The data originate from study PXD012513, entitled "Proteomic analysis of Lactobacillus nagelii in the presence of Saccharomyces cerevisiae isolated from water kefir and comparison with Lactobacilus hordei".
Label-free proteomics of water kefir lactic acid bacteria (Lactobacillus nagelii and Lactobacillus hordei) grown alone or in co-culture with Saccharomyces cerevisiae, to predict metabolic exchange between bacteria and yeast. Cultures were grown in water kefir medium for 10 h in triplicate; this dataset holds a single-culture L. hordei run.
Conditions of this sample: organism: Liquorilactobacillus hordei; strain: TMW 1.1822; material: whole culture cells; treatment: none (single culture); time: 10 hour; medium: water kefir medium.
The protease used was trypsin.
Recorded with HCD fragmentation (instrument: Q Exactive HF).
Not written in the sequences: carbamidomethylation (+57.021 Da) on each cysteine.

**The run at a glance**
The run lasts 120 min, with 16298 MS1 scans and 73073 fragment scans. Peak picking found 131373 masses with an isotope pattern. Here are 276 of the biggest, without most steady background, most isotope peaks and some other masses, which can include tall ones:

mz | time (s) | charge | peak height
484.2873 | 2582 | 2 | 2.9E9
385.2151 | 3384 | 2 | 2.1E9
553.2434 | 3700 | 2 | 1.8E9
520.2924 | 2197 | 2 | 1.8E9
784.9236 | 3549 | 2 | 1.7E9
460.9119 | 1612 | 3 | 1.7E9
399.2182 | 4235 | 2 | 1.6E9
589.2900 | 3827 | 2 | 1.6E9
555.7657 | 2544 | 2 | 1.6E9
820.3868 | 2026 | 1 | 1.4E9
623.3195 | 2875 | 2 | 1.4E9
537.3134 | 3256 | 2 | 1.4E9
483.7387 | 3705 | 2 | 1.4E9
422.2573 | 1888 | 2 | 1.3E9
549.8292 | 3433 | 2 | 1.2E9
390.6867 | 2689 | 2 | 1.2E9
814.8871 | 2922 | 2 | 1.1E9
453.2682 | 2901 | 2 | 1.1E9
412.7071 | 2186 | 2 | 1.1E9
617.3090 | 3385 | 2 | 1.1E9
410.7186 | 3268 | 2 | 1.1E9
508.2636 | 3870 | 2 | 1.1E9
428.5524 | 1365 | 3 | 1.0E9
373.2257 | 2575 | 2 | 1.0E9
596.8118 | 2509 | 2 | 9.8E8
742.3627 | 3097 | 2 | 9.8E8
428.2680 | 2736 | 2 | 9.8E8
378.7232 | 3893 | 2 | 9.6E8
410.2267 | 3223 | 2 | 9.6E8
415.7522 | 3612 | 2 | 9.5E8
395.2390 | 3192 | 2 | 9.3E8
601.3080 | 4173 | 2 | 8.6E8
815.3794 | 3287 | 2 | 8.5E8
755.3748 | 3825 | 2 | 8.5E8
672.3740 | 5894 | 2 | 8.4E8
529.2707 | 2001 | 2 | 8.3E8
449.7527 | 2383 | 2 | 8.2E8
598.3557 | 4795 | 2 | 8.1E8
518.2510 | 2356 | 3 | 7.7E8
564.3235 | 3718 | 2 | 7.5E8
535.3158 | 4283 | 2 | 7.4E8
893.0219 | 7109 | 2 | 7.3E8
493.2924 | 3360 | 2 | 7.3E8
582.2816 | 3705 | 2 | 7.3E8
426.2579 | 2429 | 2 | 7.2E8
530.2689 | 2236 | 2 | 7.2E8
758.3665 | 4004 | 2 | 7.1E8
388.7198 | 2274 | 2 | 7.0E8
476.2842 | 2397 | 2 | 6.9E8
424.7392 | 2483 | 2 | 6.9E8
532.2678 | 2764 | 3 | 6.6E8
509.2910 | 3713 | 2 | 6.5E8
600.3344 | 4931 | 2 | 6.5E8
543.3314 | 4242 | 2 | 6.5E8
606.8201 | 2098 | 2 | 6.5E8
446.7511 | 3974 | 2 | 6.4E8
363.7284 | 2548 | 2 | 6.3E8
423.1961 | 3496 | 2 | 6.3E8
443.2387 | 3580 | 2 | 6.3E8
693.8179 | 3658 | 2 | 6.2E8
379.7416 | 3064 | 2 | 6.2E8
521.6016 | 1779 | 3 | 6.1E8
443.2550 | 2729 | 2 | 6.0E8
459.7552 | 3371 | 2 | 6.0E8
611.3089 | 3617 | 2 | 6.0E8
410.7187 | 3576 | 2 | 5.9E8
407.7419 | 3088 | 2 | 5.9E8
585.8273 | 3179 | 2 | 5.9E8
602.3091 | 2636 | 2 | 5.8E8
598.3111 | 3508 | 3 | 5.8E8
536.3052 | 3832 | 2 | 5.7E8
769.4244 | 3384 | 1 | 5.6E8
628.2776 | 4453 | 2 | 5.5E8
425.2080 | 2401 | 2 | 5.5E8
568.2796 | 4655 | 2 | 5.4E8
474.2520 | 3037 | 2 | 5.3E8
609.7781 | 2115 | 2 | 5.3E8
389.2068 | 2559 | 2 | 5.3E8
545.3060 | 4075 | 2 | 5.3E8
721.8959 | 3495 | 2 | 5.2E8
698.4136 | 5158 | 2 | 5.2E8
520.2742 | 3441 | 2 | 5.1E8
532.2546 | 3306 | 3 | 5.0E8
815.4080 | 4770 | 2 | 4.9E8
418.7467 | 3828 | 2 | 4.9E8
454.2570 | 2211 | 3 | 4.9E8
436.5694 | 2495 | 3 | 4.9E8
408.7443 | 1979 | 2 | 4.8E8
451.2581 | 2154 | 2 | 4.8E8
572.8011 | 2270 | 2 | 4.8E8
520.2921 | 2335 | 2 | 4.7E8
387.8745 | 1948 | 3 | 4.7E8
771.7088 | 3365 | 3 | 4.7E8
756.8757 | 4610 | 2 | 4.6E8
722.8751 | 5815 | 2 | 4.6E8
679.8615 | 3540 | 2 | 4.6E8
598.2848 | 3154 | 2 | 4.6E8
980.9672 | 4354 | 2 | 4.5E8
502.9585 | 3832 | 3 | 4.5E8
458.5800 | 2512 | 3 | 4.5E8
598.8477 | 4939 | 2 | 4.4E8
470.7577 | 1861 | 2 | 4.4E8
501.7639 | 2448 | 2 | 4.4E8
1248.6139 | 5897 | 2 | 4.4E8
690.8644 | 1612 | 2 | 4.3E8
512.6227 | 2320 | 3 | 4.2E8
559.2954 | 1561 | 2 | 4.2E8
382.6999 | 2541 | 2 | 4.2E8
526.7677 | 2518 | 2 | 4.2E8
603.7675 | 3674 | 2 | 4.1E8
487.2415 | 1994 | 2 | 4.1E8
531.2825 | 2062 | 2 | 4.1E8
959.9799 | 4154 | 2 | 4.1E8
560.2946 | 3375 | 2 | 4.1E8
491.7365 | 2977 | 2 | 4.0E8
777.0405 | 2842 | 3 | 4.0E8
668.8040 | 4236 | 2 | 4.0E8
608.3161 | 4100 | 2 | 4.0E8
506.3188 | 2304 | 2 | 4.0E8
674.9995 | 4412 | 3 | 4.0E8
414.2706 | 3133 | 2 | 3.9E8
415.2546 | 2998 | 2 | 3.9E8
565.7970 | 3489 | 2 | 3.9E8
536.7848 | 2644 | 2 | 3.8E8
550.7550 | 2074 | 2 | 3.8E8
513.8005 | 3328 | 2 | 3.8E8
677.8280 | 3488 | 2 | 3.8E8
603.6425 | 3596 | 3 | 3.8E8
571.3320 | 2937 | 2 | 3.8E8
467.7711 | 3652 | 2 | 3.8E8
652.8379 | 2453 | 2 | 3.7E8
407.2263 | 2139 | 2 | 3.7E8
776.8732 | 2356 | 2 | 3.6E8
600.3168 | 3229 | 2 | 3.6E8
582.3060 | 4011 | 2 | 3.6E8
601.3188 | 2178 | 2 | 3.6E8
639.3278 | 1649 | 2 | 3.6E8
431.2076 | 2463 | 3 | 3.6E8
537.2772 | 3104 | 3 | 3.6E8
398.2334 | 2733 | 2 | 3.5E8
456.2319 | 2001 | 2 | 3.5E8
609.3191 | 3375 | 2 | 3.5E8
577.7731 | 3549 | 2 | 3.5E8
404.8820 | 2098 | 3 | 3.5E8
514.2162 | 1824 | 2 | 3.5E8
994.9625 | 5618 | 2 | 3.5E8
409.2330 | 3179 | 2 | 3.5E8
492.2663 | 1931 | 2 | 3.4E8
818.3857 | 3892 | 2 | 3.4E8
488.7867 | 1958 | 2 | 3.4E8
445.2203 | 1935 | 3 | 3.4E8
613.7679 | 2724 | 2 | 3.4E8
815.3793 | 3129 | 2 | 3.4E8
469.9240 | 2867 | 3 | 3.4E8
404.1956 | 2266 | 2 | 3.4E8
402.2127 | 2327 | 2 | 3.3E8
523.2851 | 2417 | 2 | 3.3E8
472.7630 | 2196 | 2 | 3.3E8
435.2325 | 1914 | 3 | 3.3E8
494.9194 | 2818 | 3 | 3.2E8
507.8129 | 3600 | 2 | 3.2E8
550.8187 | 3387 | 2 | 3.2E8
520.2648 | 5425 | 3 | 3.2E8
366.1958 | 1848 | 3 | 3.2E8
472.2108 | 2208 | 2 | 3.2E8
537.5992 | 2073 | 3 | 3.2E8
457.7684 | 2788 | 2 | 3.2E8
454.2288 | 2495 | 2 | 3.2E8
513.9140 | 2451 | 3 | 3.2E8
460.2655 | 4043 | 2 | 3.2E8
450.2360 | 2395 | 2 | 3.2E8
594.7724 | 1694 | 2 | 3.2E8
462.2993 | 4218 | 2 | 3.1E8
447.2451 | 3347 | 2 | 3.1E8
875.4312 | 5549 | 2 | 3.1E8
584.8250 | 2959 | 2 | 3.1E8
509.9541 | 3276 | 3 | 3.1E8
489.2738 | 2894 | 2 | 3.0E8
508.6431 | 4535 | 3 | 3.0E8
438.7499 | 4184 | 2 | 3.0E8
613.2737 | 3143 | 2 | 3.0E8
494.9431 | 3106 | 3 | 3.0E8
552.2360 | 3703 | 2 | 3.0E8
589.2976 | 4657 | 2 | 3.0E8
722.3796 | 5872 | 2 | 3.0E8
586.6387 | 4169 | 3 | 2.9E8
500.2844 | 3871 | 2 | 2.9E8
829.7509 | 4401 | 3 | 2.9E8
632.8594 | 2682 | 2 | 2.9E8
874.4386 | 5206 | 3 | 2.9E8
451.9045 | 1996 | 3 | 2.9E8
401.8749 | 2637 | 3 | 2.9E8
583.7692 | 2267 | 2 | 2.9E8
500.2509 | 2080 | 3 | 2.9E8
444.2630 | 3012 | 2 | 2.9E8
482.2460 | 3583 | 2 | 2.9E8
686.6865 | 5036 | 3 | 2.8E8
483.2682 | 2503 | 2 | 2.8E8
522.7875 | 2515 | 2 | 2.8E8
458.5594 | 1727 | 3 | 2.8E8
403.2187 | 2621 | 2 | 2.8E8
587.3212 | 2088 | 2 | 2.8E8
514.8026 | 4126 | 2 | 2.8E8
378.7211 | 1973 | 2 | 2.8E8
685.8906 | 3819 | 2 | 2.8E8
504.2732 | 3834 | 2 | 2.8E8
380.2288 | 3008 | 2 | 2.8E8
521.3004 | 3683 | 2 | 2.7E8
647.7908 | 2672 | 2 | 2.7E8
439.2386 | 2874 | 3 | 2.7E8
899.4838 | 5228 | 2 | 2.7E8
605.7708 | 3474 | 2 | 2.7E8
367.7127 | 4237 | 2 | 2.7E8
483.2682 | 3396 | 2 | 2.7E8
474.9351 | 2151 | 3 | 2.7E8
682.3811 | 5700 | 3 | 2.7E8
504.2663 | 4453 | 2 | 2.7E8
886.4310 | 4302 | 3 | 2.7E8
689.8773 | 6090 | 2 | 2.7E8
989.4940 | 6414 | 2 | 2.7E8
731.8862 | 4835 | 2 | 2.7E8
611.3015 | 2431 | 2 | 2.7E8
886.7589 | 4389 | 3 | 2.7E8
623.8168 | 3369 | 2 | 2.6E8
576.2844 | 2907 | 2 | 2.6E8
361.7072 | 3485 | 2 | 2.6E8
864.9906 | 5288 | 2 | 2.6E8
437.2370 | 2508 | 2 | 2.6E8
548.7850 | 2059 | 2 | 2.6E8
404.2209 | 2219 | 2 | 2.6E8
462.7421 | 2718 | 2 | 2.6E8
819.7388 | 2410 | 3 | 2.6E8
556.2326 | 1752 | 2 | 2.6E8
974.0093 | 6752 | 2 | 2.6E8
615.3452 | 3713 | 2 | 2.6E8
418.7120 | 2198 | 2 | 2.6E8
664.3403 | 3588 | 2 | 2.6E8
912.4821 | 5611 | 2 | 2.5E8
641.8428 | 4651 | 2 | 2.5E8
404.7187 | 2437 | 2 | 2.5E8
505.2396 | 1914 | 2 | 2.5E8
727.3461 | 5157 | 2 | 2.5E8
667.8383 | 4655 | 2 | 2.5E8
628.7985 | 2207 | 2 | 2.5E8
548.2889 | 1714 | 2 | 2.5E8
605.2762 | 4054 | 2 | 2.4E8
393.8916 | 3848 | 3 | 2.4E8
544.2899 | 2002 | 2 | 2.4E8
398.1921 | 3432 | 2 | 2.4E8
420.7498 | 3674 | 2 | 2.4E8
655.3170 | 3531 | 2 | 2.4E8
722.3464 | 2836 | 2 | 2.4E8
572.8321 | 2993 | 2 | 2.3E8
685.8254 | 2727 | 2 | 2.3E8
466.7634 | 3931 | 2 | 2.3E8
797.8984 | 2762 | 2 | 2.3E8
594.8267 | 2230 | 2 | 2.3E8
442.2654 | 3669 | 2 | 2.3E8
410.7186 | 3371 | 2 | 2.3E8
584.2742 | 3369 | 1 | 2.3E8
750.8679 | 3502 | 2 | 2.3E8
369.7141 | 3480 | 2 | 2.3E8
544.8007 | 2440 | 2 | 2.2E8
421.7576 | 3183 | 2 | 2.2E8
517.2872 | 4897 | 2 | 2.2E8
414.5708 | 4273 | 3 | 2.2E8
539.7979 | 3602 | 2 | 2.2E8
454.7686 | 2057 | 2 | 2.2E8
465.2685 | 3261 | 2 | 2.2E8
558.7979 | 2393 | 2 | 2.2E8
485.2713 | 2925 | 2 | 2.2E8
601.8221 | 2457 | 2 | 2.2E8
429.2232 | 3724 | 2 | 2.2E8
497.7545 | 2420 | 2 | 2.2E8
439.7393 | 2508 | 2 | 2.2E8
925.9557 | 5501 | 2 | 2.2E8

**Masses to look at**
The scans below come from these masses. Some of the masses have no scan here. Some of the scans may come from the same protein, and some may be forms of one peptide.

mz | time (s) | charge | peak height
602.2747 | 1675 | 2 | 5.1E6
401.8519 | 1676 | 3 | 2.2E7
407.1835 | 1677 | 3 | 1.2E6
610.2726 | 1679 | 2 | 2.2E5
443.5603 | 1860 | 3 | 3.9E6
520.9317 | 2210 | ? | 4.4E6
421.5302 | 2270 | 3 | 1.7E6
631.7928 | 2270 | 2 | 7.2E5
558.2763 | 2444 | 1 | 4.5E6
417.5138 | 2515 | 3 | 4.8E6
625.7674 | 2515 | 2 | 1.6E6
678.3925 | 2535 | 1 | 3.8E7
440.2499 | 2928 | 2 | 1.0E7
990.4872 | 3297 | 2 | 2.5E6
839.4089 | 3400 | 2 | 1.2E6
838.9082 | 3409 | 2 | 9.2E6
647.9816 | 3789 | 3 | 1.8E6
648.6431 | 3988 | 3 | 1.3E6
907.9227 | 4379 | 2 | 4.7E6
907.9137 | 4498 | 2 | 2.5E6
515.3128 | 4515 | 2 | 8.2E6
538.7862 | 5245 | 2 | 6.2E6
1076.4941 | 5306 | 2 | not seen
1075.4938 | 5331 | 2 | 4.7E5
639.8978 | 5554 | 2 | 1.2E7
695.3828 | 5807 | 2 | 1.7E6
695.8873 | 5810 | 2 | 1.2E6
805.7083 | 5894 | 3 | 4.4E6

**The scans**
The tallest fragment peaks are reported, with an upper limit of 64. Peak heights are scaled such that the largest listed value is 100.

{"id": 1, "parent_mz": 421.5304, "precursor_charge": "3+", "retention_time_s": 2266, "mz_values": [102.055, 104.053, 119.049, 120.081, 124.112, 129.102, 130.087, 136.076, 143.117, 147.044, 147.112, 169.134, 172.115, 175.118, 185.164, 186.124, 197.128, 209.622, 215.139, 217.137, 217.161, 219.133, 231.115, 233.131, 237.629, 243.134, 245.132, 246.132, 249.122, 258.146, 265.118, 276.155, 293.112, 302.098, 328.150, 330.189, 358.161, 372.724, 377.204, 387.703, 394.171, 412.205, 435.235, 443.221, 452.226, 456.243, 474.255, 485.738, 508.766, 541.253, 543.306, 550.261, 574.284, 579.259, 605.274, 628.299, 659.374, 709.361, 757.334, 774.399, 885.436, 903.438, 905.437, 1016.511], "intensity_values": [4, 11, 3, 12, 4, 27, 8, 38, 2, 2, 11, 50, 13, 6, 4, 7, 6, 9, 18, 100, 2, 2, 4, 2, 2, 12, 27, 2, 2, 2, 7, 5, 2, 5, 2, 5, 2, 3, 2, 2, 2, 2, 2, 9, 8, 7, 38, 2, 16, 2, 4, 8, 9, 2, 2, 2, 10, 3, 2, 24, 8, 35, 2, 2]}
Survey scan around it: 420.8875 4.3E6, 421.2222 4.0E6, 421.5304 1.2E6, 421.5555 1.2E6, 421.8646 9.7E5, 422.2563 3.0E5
Identified fragments: 136.08 imm Y; 129.10 y1-H2O; 120.08 imm F; 147.11 y1; 550.26 y8++; 130.09 y1-NH3; 265.12 a2; 102.06 imm E; 709.36 y5; 412.21 y6++; 485.74 y7++; 293.11 b2; 541.25 y8-H2O++
Match: YEFNNEYRK
Estimated confidence: high, 99%
Source protein: CTP synthase (pyrG, A0A3S6QNI2, Liquorilactobacillus hordei)
Likely also present: IMIEDGKPTEK (3+), giving 245.13 b2; 276.16 y2; 377.20 y3; 474.26 y4; 659.37 y6; 774.40 y7; 903.44 y8

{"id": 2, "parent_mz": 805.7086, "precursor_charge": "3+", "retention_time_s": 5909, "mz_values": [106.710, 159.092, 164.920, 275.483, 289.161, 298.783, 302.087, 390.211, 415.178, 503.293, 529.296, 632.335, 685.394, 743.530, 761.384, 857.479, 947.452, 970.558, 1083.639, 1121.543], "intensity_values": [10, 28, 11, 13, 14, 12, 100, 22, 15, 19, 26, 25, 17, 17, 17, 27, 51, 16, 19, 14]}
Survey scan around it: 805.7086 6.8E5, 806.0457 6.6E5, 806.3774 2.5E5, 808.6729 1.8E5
Identified fragments: 947.45 y7; 159.09 imm W; 632.34 y5; 390.21 y3; 503.29 y4; 761.38 y6; 1121.54 b10; 289.16 y2
Match: LLHIESPESDMSEWEELTNR
Estimated confidence: fairly high, 90%
Source protein: CTP synthase (pyrG, A0A3S6QNI2, Liquorilactobacillus hordei)

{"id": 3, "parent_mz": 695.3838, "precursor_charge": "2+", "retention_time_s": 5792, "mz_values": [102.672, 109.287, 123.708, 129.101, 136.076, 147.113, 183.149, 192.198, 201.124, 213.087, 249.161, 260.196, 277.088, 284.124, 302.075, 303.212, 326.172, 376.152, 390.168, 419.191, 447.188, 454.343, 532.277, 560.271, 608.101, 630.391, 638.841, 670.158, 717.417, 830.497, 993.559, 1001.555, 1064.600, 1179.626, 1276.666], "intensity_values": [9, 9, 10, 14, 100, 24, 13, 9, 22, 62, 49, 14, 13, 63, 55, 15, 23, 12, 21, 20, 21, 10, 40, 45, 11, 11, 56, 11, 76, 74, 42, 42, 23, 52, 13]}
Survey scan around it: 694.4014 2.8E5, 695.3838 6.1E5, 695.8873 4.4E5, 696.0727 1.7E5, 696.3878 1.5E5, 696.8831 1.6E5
Identified fragments: 136.08 imm Y; 717.42 y7; 830.50 y8; 284.12 internal PDA; 213.09 internal PD; 638.84 y12++; 1179.63 y11; 560.27 b5; 993.56 y9; 532.28 a5; 147.11 y1; 326.17 b3; 1064.60 y10; 201.12 internal IS; 447.19 internal PDAY; 260.20 y2; 129.10 y1-H2O; 183.15 a2; 1276.67 y12; 630.39 y6
Match: LPDAYISVAEALK
Estimated confidence: high, 99%
Source protein: CTP synthase (pyrG, A0A3S6QNI2, Liquorilactobacillus hordei)

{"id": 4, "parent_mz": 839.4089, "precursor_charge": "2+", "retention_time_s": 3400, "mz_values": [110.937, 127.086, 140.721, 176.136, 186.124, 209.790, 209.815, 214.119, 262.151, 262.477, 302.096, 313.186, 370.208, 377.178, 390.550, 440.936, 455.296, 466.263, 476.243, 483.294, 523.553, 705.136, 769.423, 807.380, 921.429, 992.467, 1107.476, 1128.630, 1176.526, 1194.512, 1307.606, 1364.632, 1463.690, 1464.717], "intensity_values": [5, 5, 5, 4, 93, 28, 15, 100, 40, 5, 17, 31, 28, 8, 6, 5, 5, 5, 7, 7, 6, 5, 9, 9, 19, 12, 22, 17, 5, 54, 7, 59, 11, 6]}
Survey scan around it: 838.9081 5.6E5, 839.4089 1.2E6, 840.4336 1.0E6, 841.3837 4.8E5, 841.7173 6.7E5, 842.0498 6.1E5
Identified fragments: 214.12 b2; 186.12 a2; 1364.63 y13; 1194.51 y11; 262.15 y2; 313.19 b3; 370.21 b4; 1107.48 y10; 921.43 y8; 992.47 y9; 1463.69 y14; 807.38 y7; 377.18 y3; 1307.61 y12; 483.29 b5; 476.24 y4; 455.30 a5; 1176.53 y11-H2O; 466.26 b5-NH3
Match: NVVGLSDANTTEVDSR isolated at M+1
Estimated confidence: high, 99%
Source protein: CTP synthase (pyrG, A0A3S6QNI2, Liquorilactobacillus hordei)

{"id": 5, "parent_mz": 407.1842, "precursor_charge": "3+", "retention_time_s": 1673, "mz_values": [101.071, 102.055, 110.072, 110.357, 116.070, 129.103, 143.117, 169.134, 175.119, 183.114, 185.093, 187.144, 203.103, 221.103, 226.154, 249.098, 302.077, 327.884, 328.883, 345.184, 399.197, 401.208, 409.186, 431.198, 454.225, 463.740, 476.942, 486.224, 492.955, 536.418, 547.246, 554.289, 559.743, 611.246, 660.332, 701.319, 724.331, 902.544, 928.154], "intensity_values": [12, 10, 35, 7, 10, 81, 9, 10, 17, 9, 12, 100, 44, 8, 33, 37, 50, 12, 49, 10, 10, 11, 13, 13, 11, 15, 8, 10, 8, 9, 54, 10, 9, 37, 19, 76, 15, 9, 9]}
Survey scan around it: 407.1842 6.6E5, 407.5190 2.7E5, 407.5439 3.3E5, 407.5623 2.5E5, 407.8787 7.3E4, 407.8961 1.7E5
Identified fragments: 547.25 y5-CH4SO; 203.10 a2; 611.25 y5; 110.07 imm H; 660.33 y6-CH4SO; 175.12 y1; 724.33 y6; 431.20 y7++; 409.19 y3; 101.07 imm Q; 399.20 y7-CH4SO++; 102.06 imm E; 486.22 y8-H2O++; 559.74 y9++
Match: TEQHISDSM(+15.99)R
Estimated confidence: high, 99%
Source protein: CTP synthase (pyrG, A0A3S6QNI2, Liquorilactobacillus hordei)

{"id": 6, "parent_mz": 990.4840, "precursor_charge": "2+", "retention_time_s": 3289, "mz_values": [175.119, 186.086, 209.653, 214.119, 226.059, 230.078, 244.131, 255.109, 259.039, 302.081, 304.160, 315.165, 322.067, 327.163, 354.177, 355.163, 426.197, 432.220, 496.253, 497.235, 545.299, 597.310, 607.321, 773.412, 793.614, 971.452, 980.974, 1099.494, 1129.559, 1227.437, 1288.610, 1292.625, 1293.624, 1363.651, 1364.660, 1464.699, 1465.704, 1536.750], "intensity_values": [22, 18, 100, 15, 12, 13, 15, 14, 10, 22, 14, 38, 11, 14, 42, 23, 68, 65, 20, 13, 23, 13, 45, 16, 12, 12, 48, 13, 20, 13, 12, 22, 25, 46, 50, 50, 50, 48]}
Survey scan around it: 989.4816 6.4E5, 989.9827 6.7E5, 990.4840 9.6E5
Identified fragments: 426.20 b5-NH3; 432.22 y3; 1465.70 y12 iso1; 1364.66 y11 iso1; 1464.70 y12; 980.97 prec-NH3++; 1363.65 y11; 354.18 b4-H2O; 315.17 internal GSVA; 1293.62 y10 iso1; 355.16 b4-NH3; 545.30 y4; 175.12 y1; 1292.63 y10; 1129.56 y9; 496.25 b6-H2O; 186.09 b2; 773.41 y6; 255.11 b3-H2O; 304.16 y2; 497.24 b6-NH3
Match: QGSVAATAYNNQEVIQER isolated at M+2
Estimated confidence: high, 99%
Source protein: CTP synthase (pyrG, A0A3S6QNI2, Liquorilactobacillus hordei)

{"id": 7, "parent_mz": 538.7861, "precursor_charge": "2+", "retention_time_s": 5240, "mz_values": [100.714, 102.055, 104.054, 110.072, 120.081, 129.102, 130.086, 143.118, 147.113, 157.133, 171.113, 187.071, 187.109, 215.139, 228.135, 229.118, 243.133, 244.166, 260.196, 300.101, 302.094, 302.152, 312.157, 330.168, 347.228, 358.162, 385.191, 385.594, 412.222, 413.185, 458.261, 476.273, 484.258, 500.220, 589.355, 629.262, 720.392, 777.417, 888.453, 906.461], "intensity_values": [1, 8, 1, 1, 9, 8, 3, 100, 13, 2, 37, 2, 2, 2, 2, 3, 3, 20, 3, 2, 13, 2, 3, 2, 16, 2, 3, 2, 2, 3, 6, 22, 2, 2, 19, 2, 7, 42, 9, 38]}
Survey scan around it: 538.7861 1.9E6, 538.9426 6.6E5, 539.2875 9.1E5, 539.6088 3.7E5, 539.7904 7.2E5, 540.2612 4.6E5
Identified fragments: 143.12 a2; 777.42 y7; 906.46 y8; 171.11 b2; 476.27 y4; 589.36 y5; 347.23 y3; 147.11 y1; 888.45 y8-H2O; 129.10 y1-H2O; 102.06 imm E; 720.39 y6; 458.26 y4-H2O; 260.20 y2; 130.09 y1-NH3; 243.13 internal LE; 312.16 internal IES-H2O; 330.17 internal IES; 215.14 internal LE-CO; 187.07 internal EG; 302.15 internal GMI; 104.05 imm M
Match: GLEGMIESIK
Estimated confidence: high, 99%
Source protein: CTP synthase (pyrG, A0A3S6QNI2, Liquorilactobacillus hordei)

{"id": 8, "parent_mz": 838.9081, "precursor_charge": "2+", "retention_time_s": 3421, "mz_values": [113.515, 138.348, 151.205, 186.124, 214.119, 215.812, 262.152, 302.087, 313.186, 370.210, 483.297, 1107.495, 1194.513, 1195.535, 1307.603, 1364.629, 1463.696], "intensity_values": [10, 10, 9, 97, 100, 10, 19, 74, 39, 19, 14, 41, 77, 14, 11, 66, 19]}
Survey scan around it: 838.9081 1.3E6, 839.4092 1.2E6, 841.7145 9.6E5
Identified fragments: 214.12 b2; 186.12 a2; 1194.51 y11; 1364.63 y13; 1107.50 y10; 313.19 b3; 370.21 b4; 262.15 y2; 1463.70 y14; 483.30 b5; 1307.60 y12
Match: NVVGLSDANTTEVDSR
Estimated confidence: fairly high, 90%
Source protein: CTP synthase (pyrG, A0A3S6QNI2, Liquorilactobacillus hordei)

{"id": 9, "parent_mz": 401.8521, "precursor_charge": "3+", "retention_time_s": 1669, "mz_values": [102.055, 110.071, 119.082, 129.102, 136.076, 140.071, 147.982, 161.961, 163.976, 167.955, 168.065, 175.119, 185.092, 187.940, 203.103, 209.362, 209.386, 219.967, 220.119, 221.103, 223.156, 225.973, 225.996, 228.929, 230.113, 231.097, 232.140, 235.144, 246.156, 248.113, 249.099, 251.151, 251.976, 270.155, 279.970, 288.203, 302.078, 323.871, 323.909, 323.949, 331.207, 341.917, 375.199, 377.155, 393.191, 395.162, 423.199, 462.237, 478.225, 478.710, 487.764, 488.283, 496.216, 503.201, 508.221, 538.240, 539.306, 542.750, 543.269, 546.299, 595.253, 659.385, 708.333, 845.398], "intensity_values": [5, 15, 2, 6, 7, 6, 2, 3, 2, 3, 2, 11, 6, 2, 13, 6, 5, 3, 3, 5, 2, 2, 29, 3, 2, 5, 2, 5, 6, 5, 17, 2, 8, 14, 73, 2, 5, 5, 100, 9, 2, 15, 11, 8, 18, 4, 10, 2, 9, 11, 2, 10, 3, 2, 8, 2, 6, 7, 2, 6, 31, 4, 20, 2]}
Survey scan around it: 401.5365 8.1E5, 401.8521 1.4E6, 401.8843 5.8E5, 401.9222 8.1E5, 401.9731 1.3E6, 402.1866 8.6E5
Compared with scan 5, this peptide measures about 16.00 Da lighter. The peaks in common include scan 5's y1. Shifted by that mass, divided by the ion's charge: scan 5's y3 to 393.19, y5 to 595.25, y6 to 708.33, y7++ to 423.20.
Identified fragments: 595.25 y5; 708.33 y6; 393.19 y3; 110.07 imm H; 203.10 a2; 478.71 y8-NH3++; 175.12 y1; 423.20 y7++; 478.23 y8-H2O++; 508.22 y4; 542.75 y9-H2O++; 231.10 b2; 102.06 imm E; 496.22 b4; 845.40 y7
Match: TEQHISDSMR
Estimated confidence: high, 99%
Source protein: CTP synthase (pyrG, A0A3S6QNI2, Liquorilactobacillus hordei)

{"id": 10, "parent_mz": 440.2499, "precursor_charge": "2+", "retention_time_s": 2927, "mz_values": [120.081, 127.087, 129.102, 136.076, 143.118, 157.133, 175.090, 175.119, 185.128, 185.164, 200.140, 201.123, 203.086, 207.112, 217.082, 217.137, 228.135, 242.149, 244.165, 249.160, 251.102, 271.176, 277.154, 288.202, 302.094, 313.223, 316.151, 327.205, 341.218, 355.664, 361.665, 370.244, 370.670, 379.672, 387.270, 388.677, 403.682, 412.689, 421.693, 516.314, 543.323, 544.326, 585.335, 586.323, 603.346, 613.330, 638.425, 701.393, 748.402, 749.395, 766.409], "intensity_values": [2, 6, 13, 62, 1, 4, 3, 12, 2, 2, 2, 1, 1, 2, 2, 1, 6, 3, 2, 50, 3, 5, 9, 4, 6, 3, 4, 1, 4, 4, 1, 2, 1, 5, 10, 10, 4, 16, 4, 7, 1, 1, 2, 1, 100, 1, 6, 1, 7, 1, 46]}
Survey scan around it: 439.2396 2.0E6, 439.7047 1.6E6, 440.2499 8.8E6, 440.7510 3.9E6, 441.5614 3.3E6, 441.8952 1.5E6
Identified fragments: 603.35 y5; 136.08 imm Y; 249.16 a2; 766.41 y6; 175.12 y1; 387.27 y3; 277.15 b2; 748.40 y6-H2O; 516.31 y4; 271.18 y2-NH3; 316.15 internal SEV; 288.20 y2; 251.10 internal YS; 585.34 y5-H2O; 217.08 internal SE; 370.24 y3-NH3; 586.32 y5-NH3
Match: IYSEVIR
Estimated confidence: high, 99%
Source protein: CTP synthase (pyrG, A0A3S6QNI2, Liquorilactobacillus hordei)

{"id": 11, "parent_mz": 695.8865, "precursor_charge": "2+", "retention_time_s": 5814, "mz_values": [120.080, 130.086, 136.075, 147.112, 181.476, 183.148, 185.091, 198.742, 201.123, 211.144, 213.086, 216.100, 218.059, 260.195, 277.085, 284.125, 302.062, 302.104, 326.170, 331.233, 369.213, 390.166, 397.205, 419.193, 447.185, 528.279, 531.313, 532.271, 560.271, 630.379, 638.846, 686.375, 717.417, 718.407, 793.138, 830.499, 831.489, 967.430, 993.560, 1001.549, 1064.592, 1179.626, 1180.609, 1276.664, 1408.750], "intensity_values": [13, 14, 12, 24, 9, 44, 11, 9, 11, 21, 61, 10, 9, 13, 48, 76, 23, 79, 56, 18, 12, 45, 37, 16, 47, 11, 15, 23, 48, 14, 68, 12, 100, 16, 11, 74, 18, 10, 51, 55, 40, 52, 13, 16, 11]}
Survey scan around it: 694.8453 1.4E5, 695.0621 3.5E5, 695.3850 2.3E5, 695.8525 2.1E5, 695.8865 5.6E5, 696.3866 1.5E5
Identified fragments: 717.42 y7; 284.13 internal PDA; 830.50 y8; 638.85 y12++; 213.09 internal PD; 326.17 b3; 1179.63 y11; 993.56 y9; 560.27 b5; 447.19 internal PDAY; 183.15 a2; 1064.59 y10; 397.21 b4; 147.11 y1; 532.27 a5; 211.14 b2; 331.23 y3; 1276.66 y12; 531.31 y5; 130.09 y1-NH3; 630.38 y6; 260.20 y2; 136.08 imm Y; 369.21 a4; 686.38 prec-H2O++; 201.12 internal IS; 185.09 internal PD-CO
Match: LPDAYISVAEALK isolated at M+1
Estimated confidence: high, 99%
Source protein: CTP synthase (pyrG, A0A3S6QNI2, Liquorilactobacillus hordei)

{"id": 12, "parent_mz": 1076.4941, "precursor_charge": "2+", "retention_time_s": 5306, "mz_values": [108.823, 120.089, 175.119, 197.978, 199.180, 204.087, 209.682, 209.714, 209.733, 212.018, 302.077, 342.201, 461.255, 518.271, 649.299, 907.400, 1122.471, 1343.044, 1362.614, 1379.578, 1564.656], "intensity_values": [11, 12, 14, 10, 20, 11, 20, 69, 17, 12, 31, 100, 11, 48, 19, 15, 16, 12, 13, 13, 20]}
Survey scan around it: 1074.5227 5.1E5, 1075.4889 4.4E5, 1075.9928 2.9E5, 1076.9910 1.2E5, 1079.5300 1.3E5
Identified fragments: 342.20 b3; 518.27 y5; 199.18 a2; 1564.66 y14; 649.30 y6; 907.40 y8; 175.12 y1; 461.26 y4
Match: IIDLMADQEDVEEMGGTQR isolated at M+2
Estimated confidence: fairly high, 90%
Source protein: CTP synthase (pyrG, A0A3S6QNI2, Liquorilactobacillus hordei)

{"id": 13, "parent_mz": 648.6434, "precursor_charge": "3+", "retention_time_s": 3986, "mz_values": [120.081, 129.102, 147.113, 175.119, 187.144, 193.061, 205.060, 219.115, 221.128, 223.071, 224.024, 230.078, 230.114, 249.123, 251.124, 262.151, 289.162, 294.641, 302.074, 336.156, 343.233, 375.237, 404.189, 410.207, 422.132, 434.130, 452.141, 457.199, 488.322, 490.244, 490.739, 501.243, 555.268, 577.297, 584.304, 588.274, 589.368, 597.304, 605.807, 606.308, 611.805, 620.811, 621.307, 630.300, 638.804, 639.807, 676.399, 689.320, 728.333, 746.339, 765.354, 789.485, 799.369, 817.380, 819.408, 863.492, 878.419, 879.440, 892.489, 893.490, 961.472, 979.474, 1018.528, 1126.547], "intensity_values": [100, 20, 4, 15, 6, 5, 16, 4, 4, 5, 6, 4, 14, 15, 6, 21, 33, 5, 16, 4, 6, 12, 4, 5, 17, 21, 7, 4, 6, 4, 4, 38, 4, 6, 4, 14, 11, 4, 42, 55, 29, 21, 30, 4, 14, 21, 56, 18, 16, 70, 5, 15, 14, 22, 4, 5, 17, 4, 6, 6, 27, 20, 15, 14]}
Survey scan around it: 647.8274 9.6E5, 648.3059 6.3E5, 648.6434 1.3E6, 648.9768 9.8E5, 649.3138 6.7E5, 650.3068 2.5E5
Identified fragments: 120.08 imm F; 746.34 y7; 501.24 y4; 289.16 y2; 961.47 b9-H2O; 817.38 y8; 979.47 b9; 689.32 y6; 878.42 b8; 728.33 y7-H2O; 249.12 internal FT; 175.12 y1; 799.37 y8-H2O; 588.27 y5; 230.11 internal AGT; 1126.55 b10; 251.12 y4++; 294.64 y5++; 490.24 b9++; 555.27 b10-NH3++; 404.19 y3; 221.13 internal FT-CO; 219.12 internal FA; 230.08 internal DN; 336.16 y6-H2O++
Match: KSFTEN(+0.98)GLTFAGTSPDNR isolated at M+1
Estimated confidence: fairly high, 90%
Source protein: CTP synthase (pyrG, A0A3S6QNI2, Liquorilactobacillus hordei)

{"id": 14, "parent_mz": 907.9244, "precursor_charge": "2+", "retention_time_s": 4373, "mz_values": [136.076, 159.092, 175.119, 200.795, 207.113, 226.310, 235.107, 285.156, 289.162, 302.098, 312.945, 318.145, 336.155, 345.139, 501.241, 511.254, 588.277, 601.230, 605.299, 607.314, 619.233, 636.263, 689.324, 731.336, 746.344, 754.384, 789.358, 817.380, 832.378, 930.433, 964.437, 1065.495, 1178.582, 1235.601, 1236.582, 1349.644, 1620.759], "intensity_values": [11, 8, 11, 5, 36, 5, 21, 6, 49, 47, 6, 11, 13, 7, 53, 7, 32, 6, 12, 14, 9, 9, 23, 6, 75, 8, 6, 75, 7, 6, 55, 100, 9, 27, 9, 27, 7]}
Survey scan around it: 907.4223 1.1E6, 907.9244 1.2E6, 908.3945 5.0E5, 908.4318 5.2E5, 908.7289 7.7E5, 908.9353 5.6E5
Identified fragments: 1065.50 y10; 817.38 y8; 746.34 y7; 501.24 y4; 289.16 y2; 207.11 a2; 588.28 y5; 1349.64 y13; 1235.60 y12; 689.32 y6; 235.11 b2; 336.16 b3; 175.12 y1; 318.15 b3-H2O; 619.23 b6-NH3; 636.26 b6; 1178.58 y11; 832.38 b8-H2O; 345.14 internal TEN; 731.34 b7-H2O; 285.16 internal NGL
Match: SFTENGLTFAGTSPDNR isolated at M+1
Estimated confidence: high, 99%
Source protein: CTP synthase (pyrG, A0A3S6QNI2, Liquorilactobacillus hordei)

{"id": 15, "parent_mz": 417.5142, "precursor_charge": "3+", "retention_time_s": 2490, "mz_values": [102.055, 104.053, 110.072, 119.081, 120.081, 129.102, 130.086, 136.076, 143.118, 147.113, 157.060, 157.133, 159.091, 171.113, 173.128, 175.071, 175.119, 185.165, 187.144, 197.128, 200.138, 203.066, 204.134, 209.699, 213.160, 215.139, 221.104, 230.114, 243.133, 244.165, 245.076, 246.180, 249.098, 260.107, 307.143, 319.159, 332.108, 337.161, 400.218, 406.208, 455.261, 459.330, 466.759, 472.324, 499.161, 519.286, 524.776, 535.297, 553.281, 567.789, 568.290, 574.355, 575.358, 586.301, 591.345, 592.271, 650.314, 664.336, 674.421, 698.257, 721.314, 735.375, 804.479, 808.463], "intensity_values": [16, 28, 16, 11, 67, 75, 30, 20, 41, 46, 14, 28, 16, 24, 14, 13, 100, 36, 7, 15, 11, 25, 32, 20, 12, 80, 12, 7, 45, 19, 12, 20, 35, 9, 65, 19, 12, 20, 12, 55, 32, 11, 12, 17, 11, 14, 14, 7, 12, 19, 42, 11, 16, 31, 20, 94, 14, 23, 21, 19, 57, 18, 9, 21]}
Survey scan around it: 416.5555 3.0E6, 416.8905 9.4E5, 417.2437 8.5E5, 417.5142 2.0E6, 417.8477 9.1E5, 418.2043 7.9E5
Identified fragments: 129.10 y1-H2O; 120.08 imm F; 307.14 y2; 406.21 y3; 147.11 y1; 130.09 y1-NH3; 104.05 imm M; 337.16 b3; 698.26 b6; 110.07 imm H; 553.28 y4; 499.16 internal HMDD
Match: AQHMDDFVCK
Estimated confidence: high, 99%
Source protein: CTP synthase (pyrG, A0A3S6QNI2, Liquorilactobacillus hordei)

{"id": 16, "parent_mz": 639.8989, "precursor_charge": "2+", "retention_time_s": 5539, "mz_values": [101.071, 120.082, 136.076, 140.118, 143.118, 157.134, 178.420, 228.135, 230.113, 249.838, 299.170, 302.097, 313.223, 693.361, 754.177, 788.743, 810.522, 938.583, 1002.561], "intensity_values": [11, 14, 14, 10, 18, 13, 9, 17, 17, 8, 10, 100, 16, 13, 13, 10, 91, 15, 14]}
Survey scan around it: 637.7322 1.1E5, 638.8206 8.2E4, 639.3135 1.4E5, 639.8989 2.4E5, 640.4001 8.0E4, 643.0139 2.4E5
Identified fragments: 810.52 y7; 143.12 a2; 228.14 b3; 938.58 y8; 101.07 imm Q; 299.17 internal GIQ
Match: GLGIQPNILVVR
Estimated confidence: fairly high, 90%
Source protein: CTP synthase (pyrG, A0A3S6QNI2, Liquorilactobacillus hordei)

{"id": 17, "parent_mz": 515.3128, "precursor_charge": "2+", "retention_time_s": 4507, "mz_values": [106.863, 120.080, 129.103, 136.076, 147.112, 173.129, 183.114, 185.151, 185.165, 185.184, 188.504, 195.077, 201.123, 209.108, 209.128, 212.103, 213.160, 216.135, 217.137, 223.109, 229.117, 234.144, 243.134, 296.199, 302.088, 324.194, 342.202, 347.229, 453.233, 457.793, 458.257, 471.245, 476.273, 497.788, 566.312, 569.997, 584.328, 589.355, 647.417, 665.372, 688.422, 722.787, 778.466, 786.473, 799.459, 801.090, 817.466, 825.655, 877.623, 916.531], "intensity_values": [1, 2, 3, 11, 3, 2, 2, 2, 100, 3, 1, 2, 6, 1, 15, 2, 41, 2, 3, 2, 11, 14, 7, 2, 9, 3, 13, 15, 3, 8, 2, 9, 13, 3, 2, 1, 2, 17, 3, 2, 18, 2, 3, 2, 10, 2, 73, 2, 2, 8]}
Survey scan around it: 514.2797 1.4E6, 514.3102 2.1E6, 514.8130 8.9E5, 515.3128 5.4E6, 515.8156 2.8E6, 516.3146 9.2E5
Identified fragments: 185.17 a2; 817.47 y7; 213.16 b2; 688.42 y6; 589.36 y5; 347.23 y3; 234.14 y2; 342.20 b3; 476.27 y4; 229.12 internal VE; 799.46 y7-H2O; 471.25 internal EVIE; 916.53 y8; 243.13 internal IE; 201.12 internal LS; 129.10 y1-H2O; 324.19 b3-H2O; 147.11 y1; 778.47 b7-H2O; 183.11 internal LS-H2O; 216.14 y2-H2O; 458.26 y4-H2O; 173.13 internal LS-CO
Match: LVEVIELSK
Estimated confidence: high, 99%
Source protein: CTP synthase (pyrG, A0A3S6QNI2, Liquorilactobacillus hordei)

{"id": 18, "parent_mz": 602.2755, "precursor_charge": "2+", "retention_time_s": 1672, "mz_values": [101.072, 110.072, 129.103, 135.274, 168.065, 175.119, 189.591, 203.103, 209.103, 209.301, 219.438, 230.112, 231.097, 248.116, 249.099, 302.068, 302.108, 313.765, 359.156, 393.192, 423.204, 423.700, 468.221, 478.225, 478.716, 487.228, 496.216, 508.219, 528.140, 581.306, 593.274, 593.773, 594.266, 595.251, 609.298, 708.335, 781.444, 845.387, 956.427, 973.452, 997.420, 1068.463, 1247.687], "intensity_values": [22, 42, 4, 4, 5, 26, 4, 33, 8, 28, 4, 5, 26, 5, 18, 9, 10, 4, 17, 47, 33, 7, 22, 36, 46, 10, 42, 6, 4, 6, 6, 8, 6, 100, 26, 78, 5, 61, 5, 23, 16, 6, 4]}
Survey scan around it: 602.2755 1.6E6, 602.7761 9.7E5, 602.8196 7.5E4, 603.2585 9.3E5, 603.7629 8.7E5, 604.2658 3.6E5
Same neutral mass as scan 9, at another charge and at about the same time. Recurring here: scan 9's b4, y1, y3, y4, y5, y6, y7 and y7++.
Identified fragments: 595.25 y5; 708.34 y6; 845.39 y7; 393.19 y3; 478.72 y8-NH3++; 496.22 b4; 110.07 imm H; 478.23 y8-H2O++; 203.10 a2; 423.20 y7++; 175.12 y1; 231.10 b2; 609.30 b5; 973.45 y8; 468.22 a4; 101.07 imm Q; 359.16 b3; 487.23 y8++; 593.77 prec-H2O++ iso1; 593.27 prec-H2O++; 581.31 a5; 508.22 y4; 956.43 y8-NH3
Match: TEQHISDSMR
Estimated confidence: high, 99%
Source protein: CTP synthase (pyrG, A0A3S6QNI2, Liquorilactobacillus hordei)

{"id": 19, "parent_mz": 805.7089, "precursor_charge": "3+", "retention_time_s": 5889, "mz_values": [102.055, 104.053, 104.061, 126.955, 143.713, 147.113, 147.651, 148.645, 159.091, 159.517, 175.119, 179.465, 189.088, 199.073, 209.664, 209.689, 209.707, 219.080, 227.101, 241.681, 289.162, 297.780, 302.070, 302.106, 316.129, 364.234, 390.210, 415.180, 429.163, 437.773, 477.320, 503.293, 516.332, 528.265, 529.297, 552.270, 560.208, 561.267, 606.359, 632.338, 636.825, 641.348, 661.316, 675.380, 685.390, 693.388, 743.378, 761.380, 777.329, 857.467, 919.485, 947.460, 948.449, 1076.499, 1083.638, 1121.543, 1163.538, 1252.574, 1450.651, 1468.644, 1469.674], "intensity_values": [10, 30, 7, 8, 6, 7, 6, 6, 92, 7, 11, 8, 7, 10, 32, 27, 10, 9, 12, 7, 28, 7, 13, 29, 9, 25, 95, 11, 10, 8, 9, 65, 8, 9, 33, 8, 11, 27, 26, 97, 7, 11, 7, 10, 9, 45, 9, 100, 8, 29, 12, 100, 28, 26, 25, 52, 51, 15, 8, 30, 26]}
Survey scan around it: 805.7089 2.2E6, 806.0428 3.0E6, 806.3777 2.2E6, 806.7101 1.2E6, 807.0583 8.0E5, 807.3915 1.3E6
Same precursor as scan 2 and at about the same time. Recurring here: that scan's b10, y2, y3, y4, y5, y6 and y7.
Identified fragments: 761.38 y6; 947.46 y7; 632.34 y5; 390.21 y3; 159.09 imm W; 503.29 y4; 1121.54 b10; 1163.54 y9; 693.39 b6; 1468.64 b13; 104.05 imm M; 289.16 y2; 561.27 b10++; 606.36 b5; 1076.50 y8; 364.23 b3; 1252.57 b11; 919.49 b8; 227.10 internal PE; 175.12 y1; 102.06 imm E; 429.16 internal PESD; 675.38 b6-H2O; 477.32 b4; 316.13 internal EW; 743.38 y6-H2O; 219.08 internal MS; 1450.65 b13-H2O; 552.27 b10-H2O++; 661.32 b12-H2O++
Match: LLHIESPESDMSEWEELTNR
Estimated confidence: high, 99%
Source protein: CTP synthase (pyrG, A0A3S6QNI2, Liquorilactobacillus hordei)

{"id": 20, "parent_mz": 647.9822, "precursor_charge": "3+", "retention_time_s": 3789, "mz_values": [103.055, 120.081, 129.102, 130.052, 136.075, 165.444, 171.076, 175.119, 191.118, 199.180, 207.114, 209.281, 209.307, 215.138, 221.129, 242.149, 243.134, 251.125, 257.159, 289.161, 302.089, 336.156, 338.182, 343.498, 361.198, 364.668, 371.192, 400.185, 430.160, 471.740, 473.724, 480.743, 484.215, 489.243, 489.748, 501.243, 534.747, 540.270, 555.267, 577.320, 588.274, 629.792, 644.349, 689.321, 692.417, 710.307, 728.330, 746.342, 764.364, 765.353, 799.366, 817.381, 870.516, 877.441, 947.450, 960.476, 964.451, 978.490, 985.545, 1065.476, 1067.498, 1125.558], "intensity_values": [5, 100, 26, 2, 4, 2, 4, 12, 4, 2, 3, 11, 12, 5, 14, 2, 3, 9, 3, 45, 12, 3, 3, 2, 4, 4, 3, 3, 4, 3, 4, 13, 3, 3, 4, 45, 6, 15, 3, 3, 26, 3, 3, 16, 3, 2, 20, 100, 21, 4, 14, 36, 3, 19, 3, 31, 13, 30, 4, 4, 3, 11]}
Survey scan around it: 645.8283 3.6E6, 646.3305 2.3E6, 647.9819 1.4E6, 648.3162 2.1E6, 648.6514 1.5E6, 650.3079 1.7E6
Identified fragments: 746.34 y7; 120.08 imm F; 501.24 y4; 289.16 y2; 817.38 y8; 960.48 b9-H2O; 978.49 b9; 588.27 y5; 764.36 b7; 728.33 y7-H2O; 877.44 b8; 689.32 y6; 799.37 y8-H2O; 964.45 y9; 480.74 b9-H2O++; 175.12 y1; 1125.56 b10; 251.13 y4++; 215.14 internal LT; 489.75 b9++; 364.67 y7-H2O++; 473.72 y9-H2O++; 484.22 y4-NH3; 336.16 y6-H2O++; 400.19 y8-H2O++
Match: KSFTENGLTFAGTSPDNR
Estimated confidence: high, 99%
Source protein: CTP synthase (pyrG, A0A3S6QNI2, Liquorilactobacillus hordei)

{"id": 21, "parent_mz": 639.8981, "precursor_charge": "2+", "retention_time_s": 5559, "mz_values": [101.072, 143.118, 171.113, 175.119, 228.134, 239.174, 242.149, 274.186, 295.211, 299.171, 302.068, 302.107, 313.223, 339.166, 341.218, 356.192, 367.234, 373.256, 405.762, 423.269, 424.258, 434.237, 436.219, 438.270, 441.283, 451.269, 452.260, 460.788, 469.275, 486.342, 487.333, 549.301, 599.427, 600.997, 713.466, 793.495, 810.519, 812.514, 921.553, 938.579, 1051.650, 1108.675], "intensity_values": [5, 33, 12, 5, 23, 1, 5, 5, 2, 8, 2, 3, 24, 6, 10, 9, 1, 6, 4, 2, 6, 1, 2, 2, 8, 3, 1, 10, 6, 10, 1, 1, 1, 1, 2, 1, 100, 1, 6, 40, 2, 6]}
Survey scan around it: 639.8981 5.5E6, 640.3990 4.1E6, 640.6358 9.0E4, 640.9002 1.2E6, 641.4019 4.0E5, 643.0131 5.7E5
The same precursor as scan 16 and at about the same time. The peaks in common include scan 16's b3, y7 and y8.
Identified fragments: 810.52 y7; 938.58 y8; 143.12 a2; 313.22 a4; 228.13 b3; 171.11 b2; 486.34 y4; 341.22 b4; 299.17 internal GIQ; 441.28 a5; 921.55 y8-NH3; 469.28 b5; 1108.68 y10; 373.26 y3; 242.15 internal IQ; 175.12 y1; 101.07 imm Q; 274.19 y2; 405.76 y7++; 451.27 b5-H2O; 713.47 y6; 438.27 internal PNIL; 793.50 y7-NH3; 549.30 b6-NH3; 599.43 y5
Match: GLGIQPNILVVR
Estimated confidence: high, 99%
Source protein: CTP synthase (pyrG, A0A3S6QNI2, Liquorilactobacillus hordei)

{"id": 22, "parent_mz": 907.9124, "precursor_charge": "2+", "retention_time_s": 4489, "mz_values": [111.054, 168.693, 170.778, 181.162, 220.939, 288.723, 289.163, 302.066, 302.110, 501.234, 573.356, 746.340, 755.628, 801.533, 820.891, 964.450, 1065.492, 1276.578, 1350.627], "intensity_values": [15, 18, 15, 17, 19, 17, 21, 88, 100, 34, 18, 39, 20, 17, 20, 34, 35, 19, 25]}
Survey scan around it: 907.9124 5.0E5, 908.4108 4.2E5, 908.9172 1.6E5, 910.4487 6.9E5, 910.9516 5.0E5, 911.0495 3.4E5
Against scan 20, the neutral mass is about 127.11 Da lighter. Recurring here: that scan's y2, y4, y7 and y9.
Identified fragments: 746.34 y7; 1065.49 y10; 501.23 y4; 964.45 y9; 1350.63 y13; 289.16 y2
Match: SFTEN(+0.98)GLTFAGTSPDNR
Estimated confidence: fairly high, 85%
Source protein: CTP synthase (pyrG, A0A3S6QNI2, Liquorilactobacillus hordei)

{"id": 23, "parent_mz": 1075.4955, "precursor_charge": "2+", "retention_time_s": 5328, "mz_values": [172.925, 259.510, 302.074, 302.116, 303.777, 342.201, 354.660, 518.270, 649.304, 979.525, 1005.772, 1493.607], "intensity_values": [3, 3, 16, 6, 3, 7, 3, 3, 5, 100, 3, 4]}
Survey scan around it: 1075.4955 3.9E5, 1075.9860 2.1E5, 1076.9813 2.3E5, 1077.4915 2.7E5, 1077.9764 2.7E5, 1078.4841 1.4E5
Identified fragments: 342.20 b3; 649.30 y6; 1493.61 y13; 518.27 y5
Match: IIDLMADQEDVEEMGGTQR
Estimated confidence: low, 60%
Source protein: CTP synthase (pyrG, A0A3S6QNI2, Liquorilactobacillus hordei), if the peptide is right

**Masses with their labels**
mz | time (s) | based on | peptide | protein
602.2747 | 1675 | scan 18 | TEQHISDSMR | pyrG
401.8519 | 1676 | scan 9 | TEQHISDSMR | pyrG
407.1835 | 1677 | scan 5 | TEQHISDSM(+15.99)R | pyrG
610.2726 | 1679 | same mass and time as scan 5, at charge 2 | TEQHISDSM(+15.99)R | pyrG
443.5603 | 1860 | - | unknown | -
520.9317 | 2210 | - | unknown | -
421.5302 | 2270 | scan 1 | YEFNNEYRK | pyrG
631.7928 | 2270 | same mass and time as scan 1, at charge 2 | YEFNNEYRK | pyrG
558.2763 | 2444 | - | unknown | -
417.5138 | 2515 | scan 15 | AQHMDDFVCK | pyrG
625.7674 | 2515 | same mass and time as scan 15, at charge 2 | AQHMDDFVCK | pyrG
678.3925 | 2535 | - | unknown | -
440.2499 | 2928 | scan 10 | IYSEVIR | pyrG
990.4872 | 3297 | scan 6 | QGSVAATAYNNQEVIQER isolated at M+2 | pyrG
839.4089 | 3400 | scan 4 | NVVGLSDANTTEVDSR isolated at M+1 | pyrG
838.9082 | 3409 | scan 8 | NVVGLSDANTTEVDSR | pyrG
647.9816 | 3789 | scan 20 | KSFTENGLTFAGTSPDNR | pyrG
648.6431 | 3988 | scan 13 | KSFTEN(+0.98)GLTFAGTSPDNR isolated at M+1 | pyrG
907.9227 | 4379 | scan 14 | SFTENGLTFAGTSPDNR isolated at M+1 | pyrG
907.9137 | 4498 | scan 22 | SFTEN(+0.98)GLTFAGTSPDNR | pyrG
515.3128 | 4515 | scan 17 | LVEVIELSK | pyrG
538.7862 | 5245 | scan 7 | GLEGMIESIK | pyrG
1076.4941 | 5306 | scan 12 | IIDLMADQEDVEEMGGTQR isolated at M+2 | pyrG
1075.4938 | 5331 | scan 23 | IIDLMADQEDVEEMGGTQR (uncertain) | pyrG, if the peptide is right
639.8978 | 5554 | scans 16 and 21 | GLGIQPNILVVR | pyrG
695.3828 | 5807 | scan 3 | LPDAYISVAEALK | pyrG
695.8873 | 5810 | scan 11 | LPDAYISVAEALK isolated at M+1 | pyrG
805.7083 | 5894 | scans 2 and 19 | LLHIESPESDMSEWEELTNR | pyrG

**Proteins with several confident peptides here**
- Scans 1, 2, 3, 4, 5, 6, 7, 8, 9, 10, 11, 12, 13, 14, 15, 16, 17, 18, 19, 20, 21 and 22: 14 peptides of CTP synthase (pyrG, A0A3S6QNI2, Liquorilactobacillus hordei). These scans cover residues 94-100, 201-222, 254-283, 302-314, 359-368, 394-409, 414-432, 442-459 and 464-498 of its 531 residues. Scan 23 may belong here too.